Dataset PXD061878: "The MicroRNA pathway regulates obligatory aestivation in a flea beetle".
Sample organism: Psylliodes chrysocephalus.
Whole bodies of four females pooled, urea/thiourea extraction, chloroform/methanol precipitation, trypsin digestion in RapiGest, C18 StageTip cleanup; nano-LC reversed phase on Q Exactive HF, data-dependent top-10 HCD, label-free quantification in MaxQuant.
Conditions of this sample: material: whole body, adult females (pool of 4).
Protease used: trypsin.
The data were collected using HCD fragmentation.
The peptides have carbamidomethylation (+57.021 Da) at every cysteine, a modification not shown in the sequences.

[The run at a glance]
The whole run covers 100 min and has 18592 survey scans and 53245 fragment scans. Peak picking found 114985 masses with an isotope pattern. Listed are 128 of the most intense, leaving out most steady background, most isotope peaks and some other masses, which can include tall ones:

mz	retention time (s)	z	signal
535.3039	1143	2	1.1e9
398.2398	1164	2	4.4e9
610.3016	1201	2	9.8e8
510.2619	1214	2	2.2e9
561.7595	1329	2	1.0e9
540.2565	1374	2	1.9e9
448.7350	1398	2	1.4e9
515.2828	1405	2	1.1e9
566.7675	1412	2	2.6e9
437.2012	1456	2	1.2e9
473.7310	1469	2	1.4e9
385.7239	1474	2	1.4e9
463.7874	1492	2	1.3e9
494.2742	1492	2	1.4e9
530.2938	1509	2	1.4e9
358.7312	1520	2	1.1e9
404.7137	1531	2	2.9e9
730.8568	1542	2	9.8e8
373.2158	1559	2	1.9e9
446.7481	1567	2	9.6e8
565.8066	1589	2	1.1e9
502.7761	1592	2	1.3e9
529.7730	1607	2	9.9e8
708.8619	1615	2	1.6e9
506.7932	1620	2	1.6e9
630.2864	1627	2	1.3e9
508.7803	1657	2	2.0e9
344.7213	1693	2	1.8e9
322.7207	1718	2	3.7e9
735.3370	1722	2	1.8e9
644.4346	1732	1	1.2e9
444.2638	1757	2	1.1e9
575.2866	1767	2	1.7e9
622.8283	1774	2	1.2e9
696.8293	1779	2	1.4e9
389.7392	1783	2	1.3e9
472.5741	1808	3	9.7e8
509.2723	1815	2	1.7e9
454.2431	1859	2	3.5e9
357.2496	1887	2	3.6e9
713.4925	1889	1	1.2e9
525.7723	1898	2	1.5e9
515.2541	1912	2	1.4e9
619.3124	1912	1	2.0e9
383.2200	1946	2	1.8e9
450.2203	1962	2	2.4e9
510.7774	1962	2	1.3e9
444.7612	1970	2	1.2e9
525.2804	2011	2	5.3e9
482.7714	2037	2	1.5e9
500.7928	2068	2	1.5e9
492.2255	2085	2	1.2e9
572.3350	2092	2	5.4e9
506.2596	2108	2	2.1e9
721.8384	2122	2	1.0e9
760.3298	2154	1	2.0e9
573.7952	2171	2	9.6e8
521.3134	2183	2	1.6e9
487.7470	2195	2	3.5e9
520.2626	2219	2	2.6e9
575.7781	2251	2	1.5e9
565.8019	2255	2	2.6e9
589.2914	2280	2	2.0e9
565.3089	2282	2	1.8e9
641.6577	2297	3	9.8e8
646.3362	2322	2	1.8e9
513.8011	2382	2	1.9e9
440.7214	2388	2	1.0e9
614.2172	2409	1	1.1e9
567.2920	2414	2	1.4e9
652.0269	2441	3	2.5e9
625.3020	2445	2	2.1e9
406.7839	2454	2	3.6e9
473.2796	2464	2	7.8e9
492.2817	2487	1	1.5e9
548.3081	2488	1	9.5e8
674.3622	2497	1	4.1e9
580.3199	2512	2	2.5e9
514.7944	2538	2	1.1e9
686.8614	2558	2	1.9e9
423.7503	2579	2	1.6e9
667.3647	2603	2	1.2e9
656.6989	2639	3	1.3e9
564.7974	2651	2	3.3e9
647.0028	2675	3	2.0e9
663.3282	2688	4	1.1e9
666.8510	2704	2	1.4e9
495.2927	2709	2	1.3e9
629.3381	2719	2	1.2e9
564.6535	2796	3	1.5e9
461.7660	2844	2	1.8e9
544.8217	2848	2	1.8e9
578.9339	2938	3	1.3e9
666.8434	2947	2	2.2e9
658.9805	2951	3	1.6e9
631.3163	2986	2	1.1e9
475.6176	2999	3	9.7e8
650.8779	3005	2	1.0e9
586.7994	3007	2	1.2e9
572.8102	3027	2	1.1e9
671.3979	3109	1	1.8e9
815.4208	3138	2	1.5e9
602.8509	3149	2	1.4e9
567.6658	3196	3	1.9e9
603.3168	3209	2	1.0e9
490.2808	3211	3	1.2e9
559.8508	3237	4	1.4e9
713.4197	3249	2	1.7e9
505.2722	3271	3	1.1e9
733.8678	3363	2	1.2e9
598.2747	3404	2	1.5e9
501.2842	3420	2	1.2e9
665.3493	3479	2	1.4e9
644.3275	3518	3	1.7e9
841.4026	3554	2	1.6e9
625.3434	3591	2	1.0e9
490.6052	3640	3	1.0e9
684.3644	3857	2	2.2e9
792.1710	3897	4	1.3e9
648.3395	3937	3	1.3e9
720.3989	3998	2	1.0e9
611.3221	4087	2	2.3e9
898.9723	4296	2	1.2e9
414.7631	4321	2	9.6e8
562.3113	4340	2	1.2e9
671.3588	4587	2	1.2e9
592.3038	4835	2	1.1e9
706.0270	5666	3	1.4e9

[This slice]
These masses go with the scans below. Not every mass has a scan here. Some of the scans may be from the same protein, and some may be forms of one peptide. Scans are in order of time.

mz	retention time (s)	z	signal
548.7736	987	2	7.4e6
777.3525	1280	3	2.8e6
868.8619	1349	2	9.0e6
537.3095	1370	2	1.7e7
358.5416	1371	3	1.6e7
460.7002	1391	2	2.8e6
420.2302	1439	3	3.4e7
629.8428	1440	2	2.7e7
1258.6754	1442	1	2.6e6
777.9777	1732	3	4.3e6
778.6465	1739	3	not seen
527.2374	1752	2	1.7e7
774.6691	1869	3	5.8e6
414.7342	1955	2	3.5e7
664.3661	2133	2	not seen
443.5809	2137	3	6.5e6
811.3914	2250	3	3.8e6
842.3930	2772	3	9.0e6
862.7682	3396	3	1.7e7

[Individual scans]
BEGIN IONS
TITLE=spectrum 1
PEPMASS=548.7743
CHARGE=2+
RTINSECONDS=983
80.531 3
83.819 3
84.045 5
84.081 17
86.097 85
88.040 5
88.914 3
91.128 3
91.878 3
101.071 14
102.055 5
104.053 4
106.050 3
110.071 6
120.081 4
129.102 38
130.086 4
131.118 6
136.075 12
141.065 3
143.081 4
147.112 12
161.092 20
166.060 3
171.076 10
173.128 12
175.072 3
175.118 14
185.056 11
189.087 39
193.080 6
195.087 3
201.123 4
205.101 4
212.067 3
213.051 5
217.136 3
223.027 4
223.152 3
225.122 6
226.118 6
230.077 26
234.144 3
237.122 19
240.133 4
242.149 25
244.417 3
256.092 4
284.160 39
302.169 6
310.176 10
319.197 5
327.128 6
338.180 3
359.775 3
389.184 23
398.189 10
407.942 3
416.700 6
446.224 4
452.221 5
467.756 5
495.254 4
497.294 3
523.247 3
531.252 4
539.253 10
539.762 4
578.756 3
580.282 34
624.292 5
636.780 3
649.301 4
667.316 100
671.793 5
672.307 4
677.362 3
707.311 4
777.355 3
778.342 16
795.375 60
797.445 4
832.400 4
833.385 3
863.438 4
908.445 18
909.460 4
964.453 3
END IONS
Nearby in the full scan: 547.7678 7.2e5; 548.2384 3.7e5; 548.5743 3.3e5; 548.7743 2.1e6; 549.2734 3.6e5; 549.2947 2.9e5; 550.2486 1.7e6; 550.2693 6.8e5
Leading candidate: TSLQSGANYR
How sure: very high, 99%
Close rivals: none
Ion assignments: 84.05 (immonium Q-NH3); 86.10 (immonium L/I); 101.07 (immonium Q); 136.08 (immonium Y); 161.09 (a2); 171.08 (b2-H2O); 173.13 (int. SL-CO); 175.12 (y1); 189.09 (b2); 201.12 (int. SL); 242.15 (int. LQ); 284.16 (b3-H2O); 302.17 (b3); 338.18 (y2); 389.18 (y7-H2O^2); 398.19 (y7^2); 446.22 (y8-NH3^2); 452.22 (y3); 539.76 (precursor-H2O^2); 580.28 (y5); 649.30 (y6-H2O); 667.32 (y6); 777.36 (y7-H2O); 778.34 (y7-NH3); 795.38 (y7); 908.45 (y8)

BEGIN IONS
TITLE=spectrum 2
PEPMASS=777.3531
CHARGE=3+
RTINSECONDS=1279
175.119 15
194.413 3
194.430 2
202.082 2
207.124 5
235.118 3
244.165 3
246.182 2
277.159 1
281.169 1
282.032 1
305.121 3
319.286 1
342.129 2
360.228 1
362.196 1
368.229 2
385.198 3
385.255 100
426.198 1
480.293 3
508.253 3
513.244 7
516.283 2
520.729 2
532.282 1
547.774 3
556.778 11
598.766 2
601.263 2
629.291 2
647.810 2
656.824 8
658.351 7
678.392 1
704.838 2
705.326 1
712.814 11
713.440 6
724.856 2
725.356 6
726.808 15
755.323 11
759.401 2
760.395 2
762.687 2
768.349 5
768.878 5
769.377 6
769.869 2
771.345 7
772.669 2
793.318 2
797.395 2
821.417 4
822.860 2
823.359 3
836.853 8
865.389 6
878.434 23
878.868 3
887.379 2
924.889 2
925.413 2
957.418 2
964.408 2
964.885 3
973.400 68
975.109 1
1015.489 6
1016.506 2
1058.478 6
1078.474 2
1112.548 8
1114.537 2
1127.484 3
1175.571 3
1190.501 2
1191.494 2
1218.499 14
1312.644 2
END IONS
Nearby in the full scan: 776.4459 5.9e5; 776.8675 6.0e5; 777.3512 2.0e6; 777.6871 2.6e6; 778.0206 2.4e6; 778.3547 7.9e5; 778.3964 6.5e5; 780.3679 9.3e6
Leading candidate: SNNERPVCTCPHGYTGDPLR
How sure: very high, 99%
Close rivals: none
Ion assignments: 175.12 (y1); 202.08 (b2); 207.12 (int. PH-CO); 235.12 (int. PH); 368.23 (y3-NH3); 385.26 (y3); 508.25 (y9^2); 520.73 (b9-H2O^2); 547.77 (y10-H2O^2); 556.78 (y10^2); 601.26 (b5); 658.35 (y6); 726.81 (b12^2); 755.32 (b13^2); 771.35 (precursor-H2O^3); 797.40 (b7); 821.42 (y7); 836.85 (b14^2); 865.39 (y15^2); 878.43 (y8); 878.87 (b15-NH3^2); 887.38 (b15^2); 957.42 (b8); 964.41 (b17-H2O^2); 964.89 (b17-NH3^2); 973.40 (b17^2); 1015.49 (y9); 1058.48 (b9); 1078.47 (b19^2); 1112.55 (y10); 1190.50 (a10); 1191.49 (a10 isotope); 1218.50 (b10)

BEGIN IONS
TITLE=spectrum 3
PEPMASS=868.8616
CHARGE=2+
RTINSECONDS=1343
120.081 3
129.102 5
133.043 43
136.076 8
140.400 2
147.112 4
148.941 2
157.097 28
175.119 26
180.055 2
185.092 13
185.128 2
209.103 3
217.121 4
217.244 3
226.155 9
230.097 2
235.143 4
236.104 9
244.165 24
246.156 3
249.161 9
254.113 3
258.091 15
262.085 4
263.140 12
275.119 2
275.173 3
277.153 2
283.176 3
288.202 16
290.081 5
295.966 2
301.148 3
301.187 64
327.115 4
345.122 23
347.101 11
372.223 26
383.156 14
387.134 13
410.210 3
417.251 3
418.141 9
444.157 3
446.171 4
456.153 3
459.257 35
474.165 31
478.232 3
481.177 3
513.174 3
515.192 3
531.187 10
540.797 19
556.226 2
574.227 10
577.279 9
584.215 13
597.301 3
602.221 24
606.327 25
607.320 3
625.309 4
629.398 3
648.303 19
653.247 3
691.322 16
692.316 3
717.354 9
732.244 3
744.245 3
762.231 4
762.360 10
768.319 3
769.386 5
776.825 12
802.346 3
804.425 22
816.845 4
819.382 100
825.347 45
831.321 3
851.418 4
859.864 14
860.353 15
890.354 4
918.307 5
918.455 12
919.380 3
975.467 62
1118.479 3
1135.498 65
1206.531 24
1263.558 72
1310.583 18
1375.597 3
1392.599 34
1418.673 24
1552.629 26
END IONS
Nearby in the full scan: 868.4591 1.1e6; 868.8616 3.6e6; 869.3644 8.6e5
Leading candidate: SPCEGACGVGANCELR
How sure: very high, 99%
Close rivals: none
Ion assignments: 133.04 (immonium C(cam)); 157.10 (a2); 175.12 (y1); 185.09 (b2); 230.10 (int. PC-CO); 258.09 (int. PC); 262.09 (int. CE-CO); 288.20 (y2); 290.08 (int. CE); 327.12 (b3-H2O); 345.12 (b3); 347.10 (int. CEG); 387.13 (int. PCE); 417.25 (y3); 418.14 (int. CEGA); 444.16 (int. PCEG); 446.17 (a4); 456.15 (b4-H2O); 474.17 (b4); 513.17 (b5-H2O); 515.19 (int. PCEGA); 531.19 (b5); 574.23 (a6); 577.28 (y4); 584.22 (b6-H2O); 602.22 (b6); 691.32 (y5); 744.25 (b7-H2O); 762.36 (y6); 776.83 (y14^2); 802.35 (y7-NH3); 819.38 (y7); 825.35 (y15^2); 859.86 (precursor-H2O^2); 860.35 (precursor-NH3^2); 918.46 (y8); 975.47 (y9); 1118.48 (y10-NH3); 1135.50 (y10); 1206.53 (y11); 1263.56 (y12); 1392.60 (y13); 1552.63 (y14)

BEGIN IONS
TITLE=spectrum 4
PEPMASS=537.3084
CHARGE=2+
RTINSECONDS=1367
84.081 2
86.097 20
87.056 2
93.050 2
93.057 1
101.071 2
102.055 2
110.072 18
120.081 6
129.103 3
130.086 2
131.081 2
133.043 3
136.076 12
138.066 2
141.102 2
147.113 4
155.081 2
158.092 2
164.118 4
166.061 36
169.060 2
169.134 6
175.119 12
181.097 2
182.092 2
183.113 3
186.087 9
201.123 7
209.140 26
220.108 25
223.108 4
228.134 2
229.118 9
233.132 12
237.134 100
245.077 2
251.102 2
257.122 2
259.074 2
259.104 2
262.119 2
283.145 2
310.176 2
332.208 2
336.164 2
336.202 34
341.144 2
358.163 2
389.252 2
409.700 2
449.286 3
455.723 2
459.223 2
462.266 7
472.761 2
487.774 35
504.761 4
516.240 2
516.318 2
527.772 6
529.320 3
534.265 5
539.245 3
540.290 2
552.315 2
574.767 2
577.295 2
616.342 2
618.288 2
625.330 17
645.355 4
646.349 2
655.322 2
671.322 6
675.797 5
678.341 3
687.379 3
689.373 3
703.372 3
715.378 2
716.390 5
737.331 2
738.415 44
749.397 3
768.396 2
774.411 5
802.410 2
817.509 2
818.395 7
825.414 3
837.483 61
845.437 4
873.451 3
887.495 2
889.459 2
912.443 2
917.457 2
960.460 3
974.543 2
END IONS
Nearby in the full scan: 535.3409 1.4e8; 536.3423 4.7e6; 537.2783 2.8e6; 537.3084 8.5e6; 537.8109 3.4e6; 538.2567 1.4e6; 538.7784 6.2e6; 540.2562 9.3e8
Leading candidate: VHVLYSSIR
How sure: very high, 99%
Close rivals: none
Ion assignments: 86.10 (immonium L/I); 110.07 (immonium H); 136.08 (immonium Y); 158.09 (y1-NH3); 175.12 (y1); 183.11 (int. SI-H2O); 201.12 (int. SI); 209.14 (a2); 223.11 (int. YS-CO); 237.13 (b2); 251.10 (int. YS); 336.20 (b3); 449.29 (b4); 462.27 (y4); 487.77 (y8^2); 625.33 (y5); 738.42 (y6); 837.48 (y7); 974.54 (y8)

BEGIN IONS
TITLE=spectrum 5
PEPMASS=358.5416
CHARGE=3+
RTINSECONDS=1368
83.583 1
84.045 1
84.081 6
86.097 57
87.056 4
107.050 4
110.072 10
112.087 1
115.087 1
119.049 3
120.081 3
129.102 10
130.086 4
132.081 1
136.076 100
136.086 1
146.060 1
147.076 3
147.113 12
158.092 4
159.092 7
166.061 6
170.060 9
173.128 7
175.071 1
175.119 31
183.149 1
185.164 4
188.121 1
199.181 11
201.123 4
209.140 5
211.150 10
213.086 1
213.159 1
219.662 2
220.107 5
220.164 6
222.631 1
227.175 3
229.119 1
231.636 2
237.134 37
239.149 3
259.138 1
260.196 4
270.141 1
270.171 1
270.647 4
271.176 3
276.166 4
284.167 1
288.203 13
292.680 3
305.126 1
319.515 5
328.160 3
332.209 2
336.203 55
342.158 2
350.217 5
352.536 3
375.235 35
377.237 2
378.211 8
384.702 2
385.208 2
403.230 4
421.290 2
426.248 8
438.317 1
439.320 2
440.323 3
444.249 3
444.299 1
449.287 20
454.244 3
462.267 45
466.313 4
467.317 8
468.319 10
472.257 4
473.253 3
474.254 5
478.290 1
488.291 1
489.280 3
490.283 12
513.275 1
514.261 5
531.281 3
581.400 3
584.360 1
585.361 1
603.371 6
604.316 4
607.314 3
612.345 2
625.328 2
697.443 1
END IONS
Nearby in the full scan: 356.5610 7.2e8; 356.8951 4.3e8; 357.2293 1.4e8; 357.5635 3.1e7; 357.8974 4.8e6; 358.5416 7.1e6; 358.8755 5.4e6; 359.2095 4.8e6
The same neutral mass as scan 4, in a different charge state and at about the same time. The peaks in common include that scan's b2, b3, b4, y1, y4 and y5.
Leading candidate: VHVLYSSIR
How sure: very high, 99%
Close rivals: none
Ion assignments: 86.10 (immonium L/I); 110.07 (immonium H); 112.09 (immonium R-NH3); 136.08 (immonium Y); 147.08 (int. SS-CO); 158.09 (y1-NH3); 173.13 (int. SI-CO); 175.07 (int. SS); 175.12 (y1); 185.16 (int. VL-CO); 188.12 (y3^2); 201.12 (int. SI); 209.14 (a2); 213.16 (int. VL); 222.63 (y4-H2O^2); 231.64 (y4^2); 237.13 (b2); 271.18 (y2-NH3); 288.20 (y2); 336.20 (b3); 350.22 (int. HVL); 352.54 (precursor-H2O^3); 375.24 (y3); 384.70 (b7-H2O^2); 421.29 (a4); 449.29 (b4); 462.27 (y4); 607.31 (y5-H2O); 612.35 (b5); 625.33 (y5)

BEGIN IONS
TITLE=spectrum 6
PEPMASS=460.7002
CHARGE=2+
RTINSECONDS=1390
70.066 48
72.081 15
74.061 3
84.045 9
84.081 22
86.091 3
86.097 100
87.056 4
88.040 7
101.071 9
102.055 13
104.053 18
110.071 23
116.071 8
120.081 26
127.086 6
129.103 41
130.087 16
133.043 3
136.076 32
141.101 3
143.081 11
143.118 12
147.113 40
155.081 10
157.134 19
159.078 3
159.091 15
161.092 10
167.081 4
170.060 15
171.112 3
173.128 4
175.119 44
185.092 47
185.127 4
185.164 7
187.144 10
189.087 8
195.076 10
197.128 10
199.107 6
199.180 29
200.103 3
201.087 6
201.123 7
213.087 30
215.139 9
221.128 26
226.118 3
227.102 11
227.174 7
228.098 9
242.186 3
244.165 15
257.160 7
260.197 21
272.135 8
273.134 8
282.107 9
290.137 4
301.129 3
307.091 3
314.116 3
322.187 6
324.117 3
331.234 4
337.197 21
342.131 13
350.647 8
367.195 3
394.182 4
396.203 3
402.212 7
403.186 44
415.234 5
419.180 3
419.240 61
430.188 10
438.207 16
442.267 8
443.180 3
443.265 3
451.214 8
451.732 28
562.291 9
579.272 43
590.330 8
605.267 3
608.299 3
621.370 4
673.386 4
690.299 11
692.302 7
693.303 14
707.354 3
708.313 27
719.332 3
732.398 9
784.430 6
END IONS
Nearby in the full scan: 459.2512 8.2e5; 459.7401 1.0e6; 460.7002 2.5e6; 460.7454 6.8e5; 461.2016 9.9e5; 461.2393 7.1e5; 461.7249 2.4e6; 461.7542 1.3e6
Leading candidate: DPECPFR
How sure: very high, 99%
Close rivals: none
Ion assignments: 70.07 (immonium P); 84.05 (immonium E-H2O); 88.04 (a1); 102.06 (immonium E); 120.08 (immonium F); 133.04 (immonium C(cam)); 175.12 (y1); 185.09 (a2); 195.08 (b2-H2O); 213.09 (b2); 290.14 (y4^2); 322.19 (y2); 324.12 (b3-H2O); 342.13 (b3); 394.18 (y6-H2O^2); 402.21 (y3-NH3); 403.19 (y6^2); 419.24 (y3); 579.27 (y4); 690.30 (y5-H2O); 708.31 (y5)

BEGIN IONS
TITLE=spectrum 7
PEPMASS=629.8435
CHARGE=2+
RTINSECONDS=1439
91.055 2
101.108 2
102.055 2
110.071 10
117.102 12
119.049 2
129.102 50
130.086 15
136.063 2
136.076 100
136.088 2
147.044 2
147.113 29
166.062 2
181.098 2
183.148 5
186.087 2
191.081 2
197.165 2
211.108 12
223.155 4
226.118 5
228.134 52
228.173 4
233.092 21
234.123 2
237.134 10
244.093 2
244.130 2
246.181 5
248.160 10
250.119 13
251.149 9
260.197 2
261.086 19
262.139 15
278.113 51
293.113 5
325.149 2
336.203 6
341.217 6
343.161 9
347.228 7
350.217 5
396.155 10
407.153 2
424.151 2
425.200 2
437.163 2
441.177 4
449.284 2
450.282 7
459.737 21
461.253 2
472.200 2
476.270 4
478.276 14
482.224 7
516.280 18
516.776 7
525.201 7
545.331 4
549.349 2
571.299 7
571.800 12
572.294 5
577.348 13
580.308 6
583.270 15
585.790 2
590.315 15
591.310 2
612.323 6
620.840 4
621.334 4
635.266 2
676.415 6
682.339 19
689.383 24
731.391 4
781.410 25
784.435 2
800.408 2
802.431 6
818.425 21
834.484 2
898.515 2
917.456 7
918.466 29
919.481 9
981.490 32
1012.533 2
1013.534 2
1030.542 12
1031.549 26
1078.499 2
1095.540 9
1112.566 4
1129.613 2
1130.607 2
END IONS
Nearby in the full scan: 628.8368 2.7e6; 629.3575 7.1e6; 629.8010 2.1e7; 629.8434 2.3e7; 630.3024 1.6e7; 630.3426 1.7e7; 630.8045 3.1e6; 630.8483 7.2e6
Leading candidate: VQLHVVTGYDK
How sure: very high, 99%
Close rivals: none
Ion assignments: 101.11 (immonium K); 110.07 (immonium H); 129.10 (y1-H2O); 130.09 (y1-NH3); 136.08 (immonium Y); 147.11 (y1); 211.11 (b2-NH3); 223.16 (int. LH-CO); 228.13 (b2); 237.13 (int. HV); 244.13 (y2-H2O); 251.15 (int. LH); 262.14 (y2); 336.20 (int. HVV); 341.22 (b3); 350.22 (int. LHV); 425.20 (y3); 437.16 (int. TGYD); 449.28 (int. LHVV); 450.28 (a4); 459.74 (y8^2); 461.25 (b4-NH3); 478.28 (b4); 482.22 (y4); 516.28 (y9^2); 549.35 (a5); 571.30 (y10-H2O^2); 571.80 (y10-NH3^2); 577.35 (b5); 580.31 (y10^2); 583.27 (y5); 620.84 (precursor-H2O^2); 621.33 (precursor-NH3^2); 676.42 (b6); 682.34 (y6); 781.41 (y7); 834.48 (b8); 918.47 (y8); 1013.53 (y9-H2O); 1031.55 (y9); 1095.54 (b10-NH3); 1112.57 (b10)

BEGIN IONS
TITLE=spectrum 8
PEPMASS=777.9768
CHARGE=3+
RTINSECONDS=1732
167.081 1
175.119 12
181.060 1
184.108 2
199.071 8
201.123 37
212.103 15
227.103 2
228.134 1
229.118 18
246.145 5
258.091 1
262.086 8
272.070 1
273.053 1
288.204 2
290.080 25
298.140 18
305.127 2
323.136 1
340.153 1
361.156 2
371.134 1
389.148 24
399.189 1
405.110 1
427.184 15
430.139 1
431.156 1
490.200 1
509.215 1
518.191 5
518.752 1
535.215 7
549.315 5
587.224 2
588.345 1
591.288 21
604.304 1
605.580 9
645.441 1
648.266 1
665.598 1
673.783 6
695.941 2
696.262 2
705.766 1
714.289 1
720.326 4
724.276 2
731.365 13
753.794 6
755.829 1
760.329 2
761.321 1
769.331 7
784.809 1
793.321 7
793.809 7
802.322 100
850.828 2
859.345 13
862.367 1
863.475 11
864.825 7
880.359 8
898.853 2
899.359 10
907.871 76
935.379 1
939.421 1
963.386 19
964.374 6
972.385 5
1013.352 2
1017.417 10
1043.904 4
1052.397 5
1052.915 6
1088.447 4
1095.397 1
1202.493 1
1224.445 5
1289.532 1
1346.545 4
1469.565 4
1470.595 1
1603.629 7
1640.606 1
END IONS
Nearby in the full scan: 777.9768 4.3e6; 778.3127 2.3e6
Leading candidate: DLCEPNPCGSNAHCEPGFDR
How sure: very high, 99%
Close rivals: none
Ion assignments: 175.12 (y1); 184.11 (int. PN-CO); 201.12 (a2); 212.10 (int. PN); 227.10 (int. EP); 229.12 (b2); 258.09 (int. PC); 262.09 (int. CE-CO); 272.07 (int. CE-H2O); 290.08 (int. CE); 361.16 (a3); 371.13 (b3-H2O); 389.15 (b3); 509.22 (y8^2); 518.19 (b4); 587.22 (int. PCGSNA); 591.29 (y5); 673.78 (y12^2); 720.33 (y6); 753.79 (y13^2); 793.32 (y14-H2O^2); 793.81 (y14-NH3^2); 802.32 (y14^2); 850.83 (y15-NH3^2); 859.35 (y15^2); 880.36 (y7); 898.85 (y16-H2O^2); 899.36 (y16-NH3^2); 907.87 (y16^2); 963.39 (y17-H2O^2); 972.39 (y17^2); 1017.42 (y8); 1043.90 (y18-NH3^2); 1052.40 (y18^2); 1088.45 (y9); 1202.49 (y10); 1289.53 (y11); 1346.55 (y12); 1603.63 (y14)

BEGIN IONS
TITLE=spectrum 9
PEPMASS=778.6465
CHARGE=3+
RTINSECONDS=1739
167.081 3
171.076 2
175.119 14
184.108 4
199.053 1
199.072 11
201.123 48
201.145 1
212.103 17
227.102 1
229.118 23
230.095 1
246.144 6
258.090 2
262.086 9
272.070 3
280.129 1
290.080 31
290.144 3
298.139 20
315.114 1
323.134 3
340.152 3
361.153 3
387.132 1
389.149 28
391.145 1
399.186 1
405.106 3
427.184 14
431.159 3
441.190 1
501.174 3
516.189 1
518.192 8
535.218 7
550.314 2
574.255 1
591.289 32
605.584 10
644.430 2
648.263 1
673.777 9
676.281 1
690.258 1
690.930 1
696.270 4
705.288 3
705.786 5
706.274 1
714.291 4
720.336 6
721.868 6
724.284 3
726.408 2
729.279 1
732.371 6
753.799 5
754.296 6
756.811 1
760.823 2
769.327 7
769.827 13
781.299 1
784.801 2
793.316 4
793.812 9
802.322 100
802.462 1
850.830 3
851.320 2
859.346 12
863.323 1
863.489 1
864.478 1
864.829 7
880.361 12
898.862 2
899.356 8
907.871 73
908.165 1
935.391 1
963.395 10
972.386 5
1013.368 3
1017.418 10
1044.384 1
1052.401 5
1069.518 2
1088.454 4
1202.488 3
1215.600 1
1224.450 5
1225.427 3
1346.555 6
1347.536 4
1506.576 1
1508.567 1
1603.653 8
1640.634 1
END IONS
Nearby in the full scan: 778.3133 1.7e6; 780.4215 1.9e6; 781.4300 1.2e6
Leading candidate: DLCEPNPCGSNAHCEPGFDR via the M+2 peak
How sure: very high, 99%
Close rivals: none
Ion assignments: 175.12 (y1); 184.11 (int. PN-CO); 201.12 (a2); 212.10 (int. PN); 227.10 (int. EP); 229.12 (b2); 230.10 (int. PC-CO); 258.09 (int. PC); 262.09 (int. CE-CO); 272.07 (int. CE-H2O); 290.08 (int. CE); 290.14 (y2); 315.11 (int. PCG); 361.15 (a3); 387.13 (int. CEP); 389.15 (b3); 501.17 (int. CEPN); 516.19 (int. PCGSN); 518.19 (b4); 574.26 (y5-NH3); 591.29 (y5); 673.78 (y12^2); 720.34 (y6); 729.28 (b6); 753.80 (y13^2); 754.30 (y13^2 isotope); 793.32 (y14-H2O^2); 793.81 (y14-NH3^2); 802.32 (y14^2); 850.83 (y15-NH3^2); 859.35 (y15^2); 863.32 (y7-NH3); 880.36 (y7); 898.86 (y16-H2O^2); 899.36 (y16-NH3^2); 907.87 (y16^2); 963.40 (y17-H2O^2); 972.39 (y17^2); 1013.37 (b18-NH3^2); 1017.42 (y8); 1052.40 (y18^2); 1088.45 (y9); 1202.49 (y10); 1346.56 (y12); 1506.58 (y13); 1603.65 (y14)

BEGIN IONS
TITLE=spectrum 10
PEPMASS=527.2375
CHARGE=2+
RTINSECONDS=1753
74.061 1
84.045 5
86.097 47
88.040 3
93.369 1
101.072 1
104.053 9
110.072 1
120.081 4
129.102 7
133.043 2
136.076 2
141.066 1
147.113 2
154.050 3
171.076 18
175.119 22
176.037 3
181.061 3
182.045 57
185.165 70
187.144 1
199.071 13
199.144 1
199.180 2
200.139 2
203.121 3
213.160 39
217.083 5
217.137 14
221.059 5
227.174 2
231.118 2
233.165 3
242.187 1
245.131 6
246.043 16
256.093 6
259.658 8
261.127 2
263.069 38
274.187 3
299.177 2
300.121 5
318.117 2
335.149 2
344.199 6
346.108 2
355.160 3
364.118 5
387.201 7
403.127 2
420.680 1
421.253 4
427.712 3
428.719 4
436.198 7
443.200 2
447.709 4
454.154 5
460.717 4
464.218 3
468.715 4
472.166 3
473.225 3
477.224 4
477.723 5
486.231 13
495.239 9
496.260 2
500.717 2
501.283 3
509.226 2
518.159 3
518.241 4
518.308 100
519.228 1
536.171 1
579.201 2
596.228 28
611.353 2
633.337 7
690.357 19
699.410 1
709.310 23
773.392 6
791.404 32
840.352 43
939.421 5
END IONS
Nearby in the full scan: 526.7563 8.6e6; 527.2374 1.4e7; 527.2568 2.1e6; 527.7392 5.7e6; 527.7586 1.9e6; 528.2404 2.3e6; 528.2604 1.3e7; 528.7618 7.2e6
Leading candidate: DM[Oxidation]TGDPFVR
How sure: very high, 99%
Close rivals: none
Ion assignments: 74.06 (immonium T); 88.04 (a1); 104.05 (immonium M); 120.08 (immonium F); 175.12 (y1); 199.07 (b2-CH4SO); 259.66 (y4^2); 263.07 (b2); 274.19 (y2); 300.12 (b3-CH4SO); 344.20 (int. PFV); 346.11 (b3-H2O); 364.12 (b3); 387.20 (y7-H2O^2); 403.13 (b4-H2O); 421.25 (y3); 460.72 (y8-H2O^2); 472.17 (b5-CH4SO); 495.24 (precursor-CH4SO^2); 501.28 (y4-NH3); 518.16 (b5-H2O); 518.31 (y4); 536.17 (b5); 633.34 (y5); 690.36 (y6); 773.39 (y7-H2O); 791.40 (y7)

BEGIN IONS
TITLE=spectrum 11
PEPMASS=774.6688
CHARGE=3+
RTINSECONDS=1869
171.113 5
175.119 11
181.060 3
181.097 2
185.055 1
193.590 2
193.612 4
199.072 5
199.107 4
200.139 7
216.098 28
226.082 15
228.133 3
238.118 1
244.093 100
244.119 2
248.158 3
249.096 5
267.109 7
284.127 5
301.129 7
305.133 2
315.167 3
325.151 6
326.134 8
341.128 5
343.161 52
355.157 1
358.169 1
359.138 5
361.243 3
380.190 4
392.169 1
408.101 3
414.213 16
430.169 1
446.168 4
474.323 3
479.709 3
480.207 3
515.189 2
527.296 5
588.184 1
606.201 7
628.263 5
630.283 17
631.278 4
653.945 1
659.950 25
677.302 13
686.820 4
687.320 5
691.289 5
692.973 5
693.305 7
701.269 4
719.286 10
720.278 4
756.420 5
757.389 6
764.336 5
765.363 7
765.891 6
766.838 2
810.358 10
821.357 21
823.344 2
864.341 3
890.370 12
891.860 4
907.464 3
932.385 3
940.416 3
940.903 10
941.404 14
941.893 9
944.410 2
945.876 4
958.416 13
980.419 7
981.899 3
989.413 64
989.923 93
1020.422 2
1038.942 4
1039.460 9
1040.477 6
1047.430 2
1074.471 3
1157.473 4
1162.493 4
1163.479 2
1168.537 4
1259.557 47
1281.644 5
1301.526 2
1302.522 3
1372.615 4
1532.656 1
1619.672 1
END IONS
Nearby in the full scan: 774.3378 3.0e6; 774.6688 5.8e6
Leading candidate: NEVPTCSCLPGFHGSPTSGCR via the M+2 peak
How sure: very high, 99%
Close rivals: none
Ion assignments: 171.11 (int. PT-CO); 175.12 (y1); 181.10 (int. PT-H2O); 199.11 (int. PT); 216.10 (a2); 226.08 (b2-H2O); 244.09 (b2); 315.17 (a3); 325.15 (b3-H2O); 326.13 (b3-NH3); 341.13 (int. PTC-H2O); 343.16 (b3); 359.14 (int. PTC); 392.17 (y3); 408.10 (int. CSC); 446.17 (int. PTCS); 479.71 (y9^2); 480.21 (y9^2 isotope); 606.20 (int. PTCSC); 630.28 (y12^2); 659.95 (y18^3); 677.30 (y6); 686.82 (y13^2); 687.32 (y13^2 isotope); 692.97 (y19^3); 693.31 (y19^3 isotope); 719.29 (int. PTCSCL); 764.34 (y7); 766.84 (y14^2); 810.36 (y15^2); 821.36 (y8); 890.37 (y16^2); 932.39 (y17-NH3^2); 940.42 (y9-H2O); 940.90 (y17^2); 941.40 (y17^2 isotope); 958.42 (y9); 980.42 (y18-H2O^2); 989.41 (y18^2); 989.92 (y18^2 isotope); 1038.94 (y19^2); 1162.49 (y11); 1259.56 (y12); 1532.66 (y14)

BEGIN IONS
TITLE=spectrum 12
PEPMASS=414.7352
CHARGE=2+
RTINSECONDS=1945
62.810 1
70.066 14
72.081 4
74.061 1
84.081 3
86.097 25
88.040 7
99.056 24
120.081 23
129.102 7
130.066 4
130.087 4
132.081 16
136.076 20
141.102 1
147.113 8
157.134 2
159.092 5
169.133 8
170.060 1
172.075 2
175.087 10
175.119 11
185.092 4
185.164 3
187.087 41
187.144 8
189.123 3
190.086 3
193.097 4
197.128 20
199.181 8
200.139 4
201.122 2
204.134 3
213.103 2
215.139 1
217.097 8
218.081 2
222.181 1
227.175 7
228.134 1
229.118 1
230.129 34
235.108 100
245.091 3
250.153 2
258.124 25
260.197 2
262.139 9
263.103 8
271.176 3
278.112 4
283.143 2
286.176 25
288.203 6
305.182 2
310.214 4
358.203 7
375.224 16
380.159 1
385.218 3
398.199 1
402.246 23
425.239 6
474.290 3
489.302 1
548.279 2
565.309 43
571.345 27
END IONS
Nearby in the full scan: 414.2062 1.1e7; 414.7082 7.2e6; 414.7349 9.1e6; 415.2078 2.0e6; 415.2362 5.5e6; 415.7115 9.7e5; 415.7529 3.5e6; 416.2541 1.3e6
Leading candidate: AWPVIDK
How sure: moderate, 80%
Close rivals: none
Ion assignments: 70.07 (immonium P); 72.08 (immonium V); 84.08 (immonium K-NH3); 86.10 (immonium L/I); 88.04 (immonium D); 129.10 (y1-H2O); 130.09 (y1-NH3); 147.11 (y1); 159.09 (immonium W); 230.13 (a2); 258.12 (b2); 262.14 (y2); 286.18 (y5^2); 310.21 (int. PVI); 375.22 (y3); 425.24 (int. PVID); 474.29 (y4); 571.35 (y5)

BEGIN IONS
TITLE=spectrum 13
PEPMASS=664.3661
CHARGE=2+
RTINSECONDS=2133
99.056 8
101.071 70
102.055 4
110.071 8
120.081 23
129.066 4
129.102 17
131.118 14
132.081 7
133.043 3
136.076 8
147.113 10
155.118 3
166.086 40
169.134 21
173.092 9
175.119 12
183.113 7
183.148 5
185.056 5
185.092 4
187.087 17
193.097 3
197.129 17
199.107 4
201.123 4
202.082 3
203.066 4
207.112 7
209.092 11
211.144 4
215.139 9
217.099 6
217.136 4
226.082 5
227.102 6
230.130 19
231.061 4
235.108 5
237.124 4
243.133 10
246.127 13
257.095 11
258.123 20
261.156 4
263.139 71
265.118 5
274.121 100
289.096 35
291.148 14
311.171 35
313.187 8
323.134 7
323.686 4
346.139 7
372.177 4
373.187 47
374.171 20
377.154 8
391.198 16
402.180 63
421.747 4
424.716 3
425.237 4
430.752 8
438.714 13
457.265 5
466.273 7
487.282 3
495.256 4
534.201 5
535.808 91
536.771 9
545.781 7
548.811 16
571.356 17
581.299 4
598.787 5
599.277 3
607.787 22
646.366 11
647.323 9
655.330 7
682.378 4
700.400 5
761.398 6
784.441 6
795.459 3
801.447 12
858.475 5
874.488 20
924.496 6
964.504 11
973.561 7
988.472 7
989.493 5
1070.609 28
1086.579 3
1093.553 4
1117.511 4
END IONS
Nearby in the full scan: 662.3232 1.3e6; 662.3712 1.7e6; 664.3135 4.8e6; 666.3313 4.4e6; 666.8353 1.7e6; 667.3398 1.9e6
Leading candidate: AWPVIDKELEK
How sure: very high, 98%
Close rivals: none
Ion assignments: 102.06 (immonium E); 129.10 (y1-H2O); 147.11 (y1); 230.13 (a2); 258.12 (b2); 487.28 (y8^2); 535.81 (y9^2); 761.40 (y6); 874.49 (y7); 973.56 (y8); 1070.61 (y9)

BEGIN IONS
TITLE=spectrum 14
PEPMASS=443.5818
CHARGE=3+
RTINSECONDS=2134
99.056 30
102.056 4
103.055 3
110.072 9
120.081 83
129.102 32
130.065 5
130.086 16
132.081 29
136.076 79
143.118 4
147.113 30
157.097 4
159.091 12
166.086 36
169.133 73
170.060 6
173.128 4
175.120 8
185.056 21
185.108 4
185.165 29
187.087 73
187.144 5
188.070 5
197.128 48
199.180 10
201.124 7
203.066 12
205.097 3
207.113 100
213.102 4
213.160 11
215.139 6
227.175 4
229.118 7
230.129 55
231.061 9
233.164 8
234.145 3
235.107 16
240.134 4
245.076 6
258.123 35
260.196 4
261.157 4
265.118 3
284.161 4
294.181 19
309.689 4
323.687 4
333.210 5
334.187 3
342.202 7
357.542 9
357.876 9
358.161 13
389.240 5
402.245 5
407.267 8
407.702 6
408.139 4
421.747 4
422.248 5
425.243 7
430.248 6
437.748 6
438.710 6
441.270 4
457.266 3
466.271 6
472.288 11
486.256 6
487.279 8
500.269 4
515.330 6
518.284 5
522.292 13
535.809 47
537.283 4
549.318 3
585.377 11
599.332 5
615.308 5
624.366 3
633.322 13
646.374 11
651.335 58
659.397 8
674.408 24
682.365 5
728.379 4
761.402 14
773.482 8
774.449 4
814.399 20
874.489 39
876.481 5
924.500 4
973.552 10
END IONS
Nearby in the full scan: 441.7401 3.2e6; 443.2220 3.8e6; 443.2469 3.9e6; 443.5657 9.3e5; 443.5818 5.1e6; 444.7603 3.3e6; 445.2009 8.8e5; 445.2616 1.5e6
Leading candidate: AWPVIDKELEK via the M+1 peak
How sure: very high, 98%
Close rivals: none
Ion assignments: 102.06 (immonium E); 129.10 (y1-H2O); 130.09 (y1-NH3); 147.11 (y1); 159.09 (immonium W); 230.13 (a2); 258.12 (b2); 323.69 (y5^2); 357.54 (y9^3); 357.88 (y9^3 isotope); 389.24 (y3); 425.24 (int. PVID); 437.75 (y7^2); 486.26 (int. IDKE); 487.28 (y8^2); 500.27 (y4-H2O); 518.28 (y4); 535.81 (y9^2); 549.32 (b5-H2O); 646.37 (y5); 682.37 (b6); 761.40 (y6); 874.49 (y7); 973.55 (y8)

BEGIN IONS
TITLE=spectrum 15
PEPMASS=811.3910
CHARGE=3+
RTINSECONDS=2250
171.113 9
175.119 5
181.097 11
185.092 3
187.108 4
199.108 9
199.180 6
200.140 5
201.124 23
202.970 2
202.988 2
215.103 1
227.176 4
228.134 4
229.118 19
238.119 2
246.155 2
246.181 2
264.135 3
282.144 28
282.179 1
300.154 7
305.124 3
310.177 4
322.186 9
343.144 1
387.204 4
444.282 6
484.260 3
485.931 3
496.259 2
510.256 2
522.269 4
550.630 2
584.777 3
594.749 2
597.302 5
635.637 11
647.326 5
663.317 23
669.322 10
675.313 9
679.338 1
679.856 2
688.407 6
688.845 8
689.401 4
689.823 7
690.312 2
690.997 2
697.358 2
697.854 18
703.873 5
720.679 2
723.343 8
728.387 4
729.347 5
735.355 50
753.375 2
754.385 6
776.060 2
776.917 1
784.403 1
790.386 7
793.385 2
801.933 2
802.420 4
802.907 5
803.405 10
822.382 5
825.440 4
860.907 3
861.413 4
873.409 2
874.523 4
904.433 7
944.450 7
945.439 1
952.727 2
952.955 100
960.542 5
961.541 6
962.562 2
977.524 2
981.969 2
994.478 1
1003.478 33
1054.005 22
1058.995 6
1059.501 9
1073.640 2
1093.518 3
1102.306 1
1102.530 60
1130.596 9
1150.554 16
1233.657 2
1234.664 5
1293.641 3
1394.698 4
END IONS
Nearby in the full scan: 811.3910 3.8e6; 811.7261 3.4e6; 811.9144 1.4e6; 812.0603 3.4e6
Leading candidate: VEPTTPSSQEPTREELEAEFR
How sure: very high, 99%
Close rivals: none
Ion assignments: 171.11 (int. PT-CO); 175.12 (y1); 181.10 (int. PT-H2O); 185.09 (int. PS); 199.11 (int. PT); 201.12 (a2); 229.12 (b2); 282.14 (int. PTT-H2O); 300.15 (int. PTT); 322.19 (y2); 510.26 (b5-H2O); 522.27 (y4); 688.85 (y11^2); 735.36 (y19^3); 753.38 (y12^2); 860.91 (y14^2); 861.41 (y14^2 isotope); 904.43 (y15^2); 944.45 (y16-NH3^2); 952.96 (y16^2); 994.48 (y17-H2O^2); 1003.48 (y17^2); 1054.01 (y18^2); 1093.52 (y19-H2O^2); 1102.53 (y19^2)
Probable co-eluting peptide: LLCCLSGKPFPTVK [z=2] - 227.18 (b2); 246.18 (y2); 387.20 (b3); 444.28 (y4); 688.41 (y6); 1073.64 (y10)

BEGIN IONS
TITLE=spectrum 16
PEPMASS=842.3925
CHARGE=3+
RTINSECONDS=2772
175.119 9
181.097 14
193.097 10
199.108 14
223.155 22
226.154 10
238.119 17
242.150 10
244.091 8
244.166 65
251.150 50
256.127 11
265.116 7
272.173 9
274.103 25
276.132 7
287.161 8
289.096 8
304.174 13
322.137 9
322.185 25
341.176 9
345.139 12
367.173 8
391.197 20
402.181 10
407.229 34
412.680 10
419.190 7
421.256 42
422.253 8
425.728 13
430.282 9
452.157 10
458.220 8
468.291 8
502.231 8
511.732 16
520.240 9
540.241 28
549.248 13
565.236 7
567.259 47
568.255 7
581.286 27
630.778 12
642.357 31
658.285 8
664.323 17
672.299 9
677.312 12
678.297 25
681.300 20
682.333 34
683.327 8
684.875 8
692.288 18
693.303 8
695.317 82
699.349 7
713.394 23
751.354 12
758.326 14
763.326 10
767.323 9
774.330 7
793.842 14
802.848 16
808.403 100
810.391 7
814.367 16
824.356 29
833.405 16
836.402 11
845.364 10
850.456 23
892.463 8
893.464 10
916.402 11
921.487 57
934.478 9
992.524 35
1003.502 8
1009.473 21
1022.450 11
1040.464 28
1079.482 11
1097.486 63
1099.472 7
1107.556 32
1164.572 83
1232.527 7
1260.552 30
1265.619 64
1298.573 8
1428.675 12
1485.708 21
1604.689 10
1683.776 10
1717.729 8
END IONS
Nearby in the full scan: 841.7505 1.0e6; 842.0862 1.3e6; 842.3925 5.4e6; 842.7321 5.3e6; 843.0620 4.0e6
Leading candidate: HLAVCTCPTGYTGDALIQCYPK
How sure: very high, 99%
Close rivals: none
Ion assignments: 181.10 (int. PT-H2O); 199.11 (int. PT); 223.16 (a2); 226.15 (y2-H2O); 238.12 (int. PTG-H2O); 242.15 (int. IQ); 244.09 (int. GDA); 244.17 (y2); 251.15 (b2); 256.13 (int. PTG); 265.12 (int. YT); 274.10 (int. TGD); 289.10 (int. QC); 304.17 (b3-H2O); 322.14 (int. TGY); 322.19 (b3); 345.14 (int. TGDA); 402.18 (int. IQC); 407.23 (y3); 412.68 (b7-H2O^2); 419.19 (int. PTGY); 421.26 (b4); 452.16 (int. QCY); 511.73 (b9-H2O^2); 520.24 (int. PTGYT); 540.24 (b10-H2O^2); 549.25 (b10^2); 567.26 (y4); 581.29 (b5); 630.78 (b11^2); 664.32 (b6-H2O); 672.30 (b12-H2O^2); 678.30 (y5-NH3); 681.30 (b12^2); 682.33 (b6); 695.32 (y5); 758.33 (b14-H2O^2); 767.32 (b14^2); 793.84 (b15-H2O^2); 802.85 (b15^2); 808.40 (y6); 824.36 (b7-H2O); 833.41 (y15-H2O^2); 921.49 (y7); 992.52 (y8); 1022.45 (b9-H2O); 1040.46 (b9); 1079.48 (b10-H2O); 1097.49 (b10); 1107.56 (y9); 1164.57 (y10); 1260.55 (b11); 1265.62 (y11); 1428.68 (y12); 1485.71 (y13); 1604.69 (b15)

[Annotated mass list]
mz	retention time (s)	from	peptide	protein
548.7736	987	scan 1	TSLQSGANYR	EGF-like domain-containing protein (A0A9P0G6Z4)
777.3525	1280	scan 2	SNNERPVCTCPHGYTGDPLR	EGF-like domain-containing protein (A0A9P0G6Z4)
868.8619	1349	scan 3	SPCEGACGVGANCELR	EGF-like domain-containing protein (A0A9P0G6Z4)
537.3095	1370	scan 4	VHVLYSSIR	Thioredoxin domain-containing protein 17 (A0A9P0G9C1)
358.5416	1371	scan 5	VHVLYSSIR	Thioredoxin domain-containing protein 17 (A0A9P0G9C1)
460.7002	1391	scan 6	DPECPFR	Thioredoxin domain-containing protein 17 (A0A9P0G9C1)
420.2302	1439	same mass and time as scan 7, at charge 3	VQLHVVTGYDK	Thioredoxin domain-containing protein 17 (A0A9P0G9C1)
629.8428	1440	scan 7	VQLHVVTGYDK	Thioredoxin domain-containing protein 17 (A0A9P0G9C1)
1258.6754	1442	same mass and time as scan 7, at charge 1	VQLHVVTGYDK	Thioredoxin domain-containing protein 17 (A0A9P0G9C1)
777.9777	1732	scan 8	DLCEPNPCGSNAHCEPGFDR	EGF-like domain-containing protein (A0A9P0G6Z4)
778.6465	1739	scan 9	DLCEPNPCGSNAHCEPGFDR via the M+2 peak	EGF-like domain-containing protein (A0A9P0G6Z4)
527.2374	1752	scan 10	DM[Oxidation]TGDPFVR	EGF-like domain-containing protein (A0A9P0G6Z4)
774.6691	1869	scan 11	NEVPTCSCLPGFHGSPTSGCR via the M+2 peak	EGF-like domain-containing protein (A0A9P0G6Z4)
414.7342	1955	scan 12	AWPVIDK (uncertain)	Thioredoxin domain-containing protein 17 (A0A9P0G9C1), if the peptide is right
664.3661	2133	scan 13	AWPVIDKELEK	Thioredoxin domain-containing protein 17 (A0A9P0G9C1)
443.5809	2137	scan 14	AWPVIDKELEK via the M+1 peak	Thioredoxin domain-containing protein 17 (A0A9P0G9C1)
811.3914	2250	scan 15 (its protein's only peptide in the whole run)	VEPTTPSSQEPTREELEAEFR	Neuromodulin (A0A9P0CZP7) (rests on one peptide)
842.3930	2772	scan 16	HLAVCTCPTGYTGDALIQCYPK	EGF-like domain-containing protein (A0A9P0G6Z4)
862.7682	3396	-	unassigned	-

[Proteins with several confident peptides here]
- Scans 1, 2, 3, 8, 9, 10, 11 and 16: 7 peptides of EGF-like domain-containing protein (PSYICH_LOCUS3499, A0A9P0G6Z4). These scans cover residues 66-75, 201-221, 303-318, 329-337, 345-384 and 427-448 of its 461 residues.
- Scans 4, 5, 6, 7, 13 and 14: 4 peptides of Thioredoxin domain-containing protein 17 (PSYICH_LOCUS2446, A0A9P0G9C1). These scans cover residues 19-29, 44-52, 66-76 and 96-102 of its 144 residues. Scan 12 may belong here too.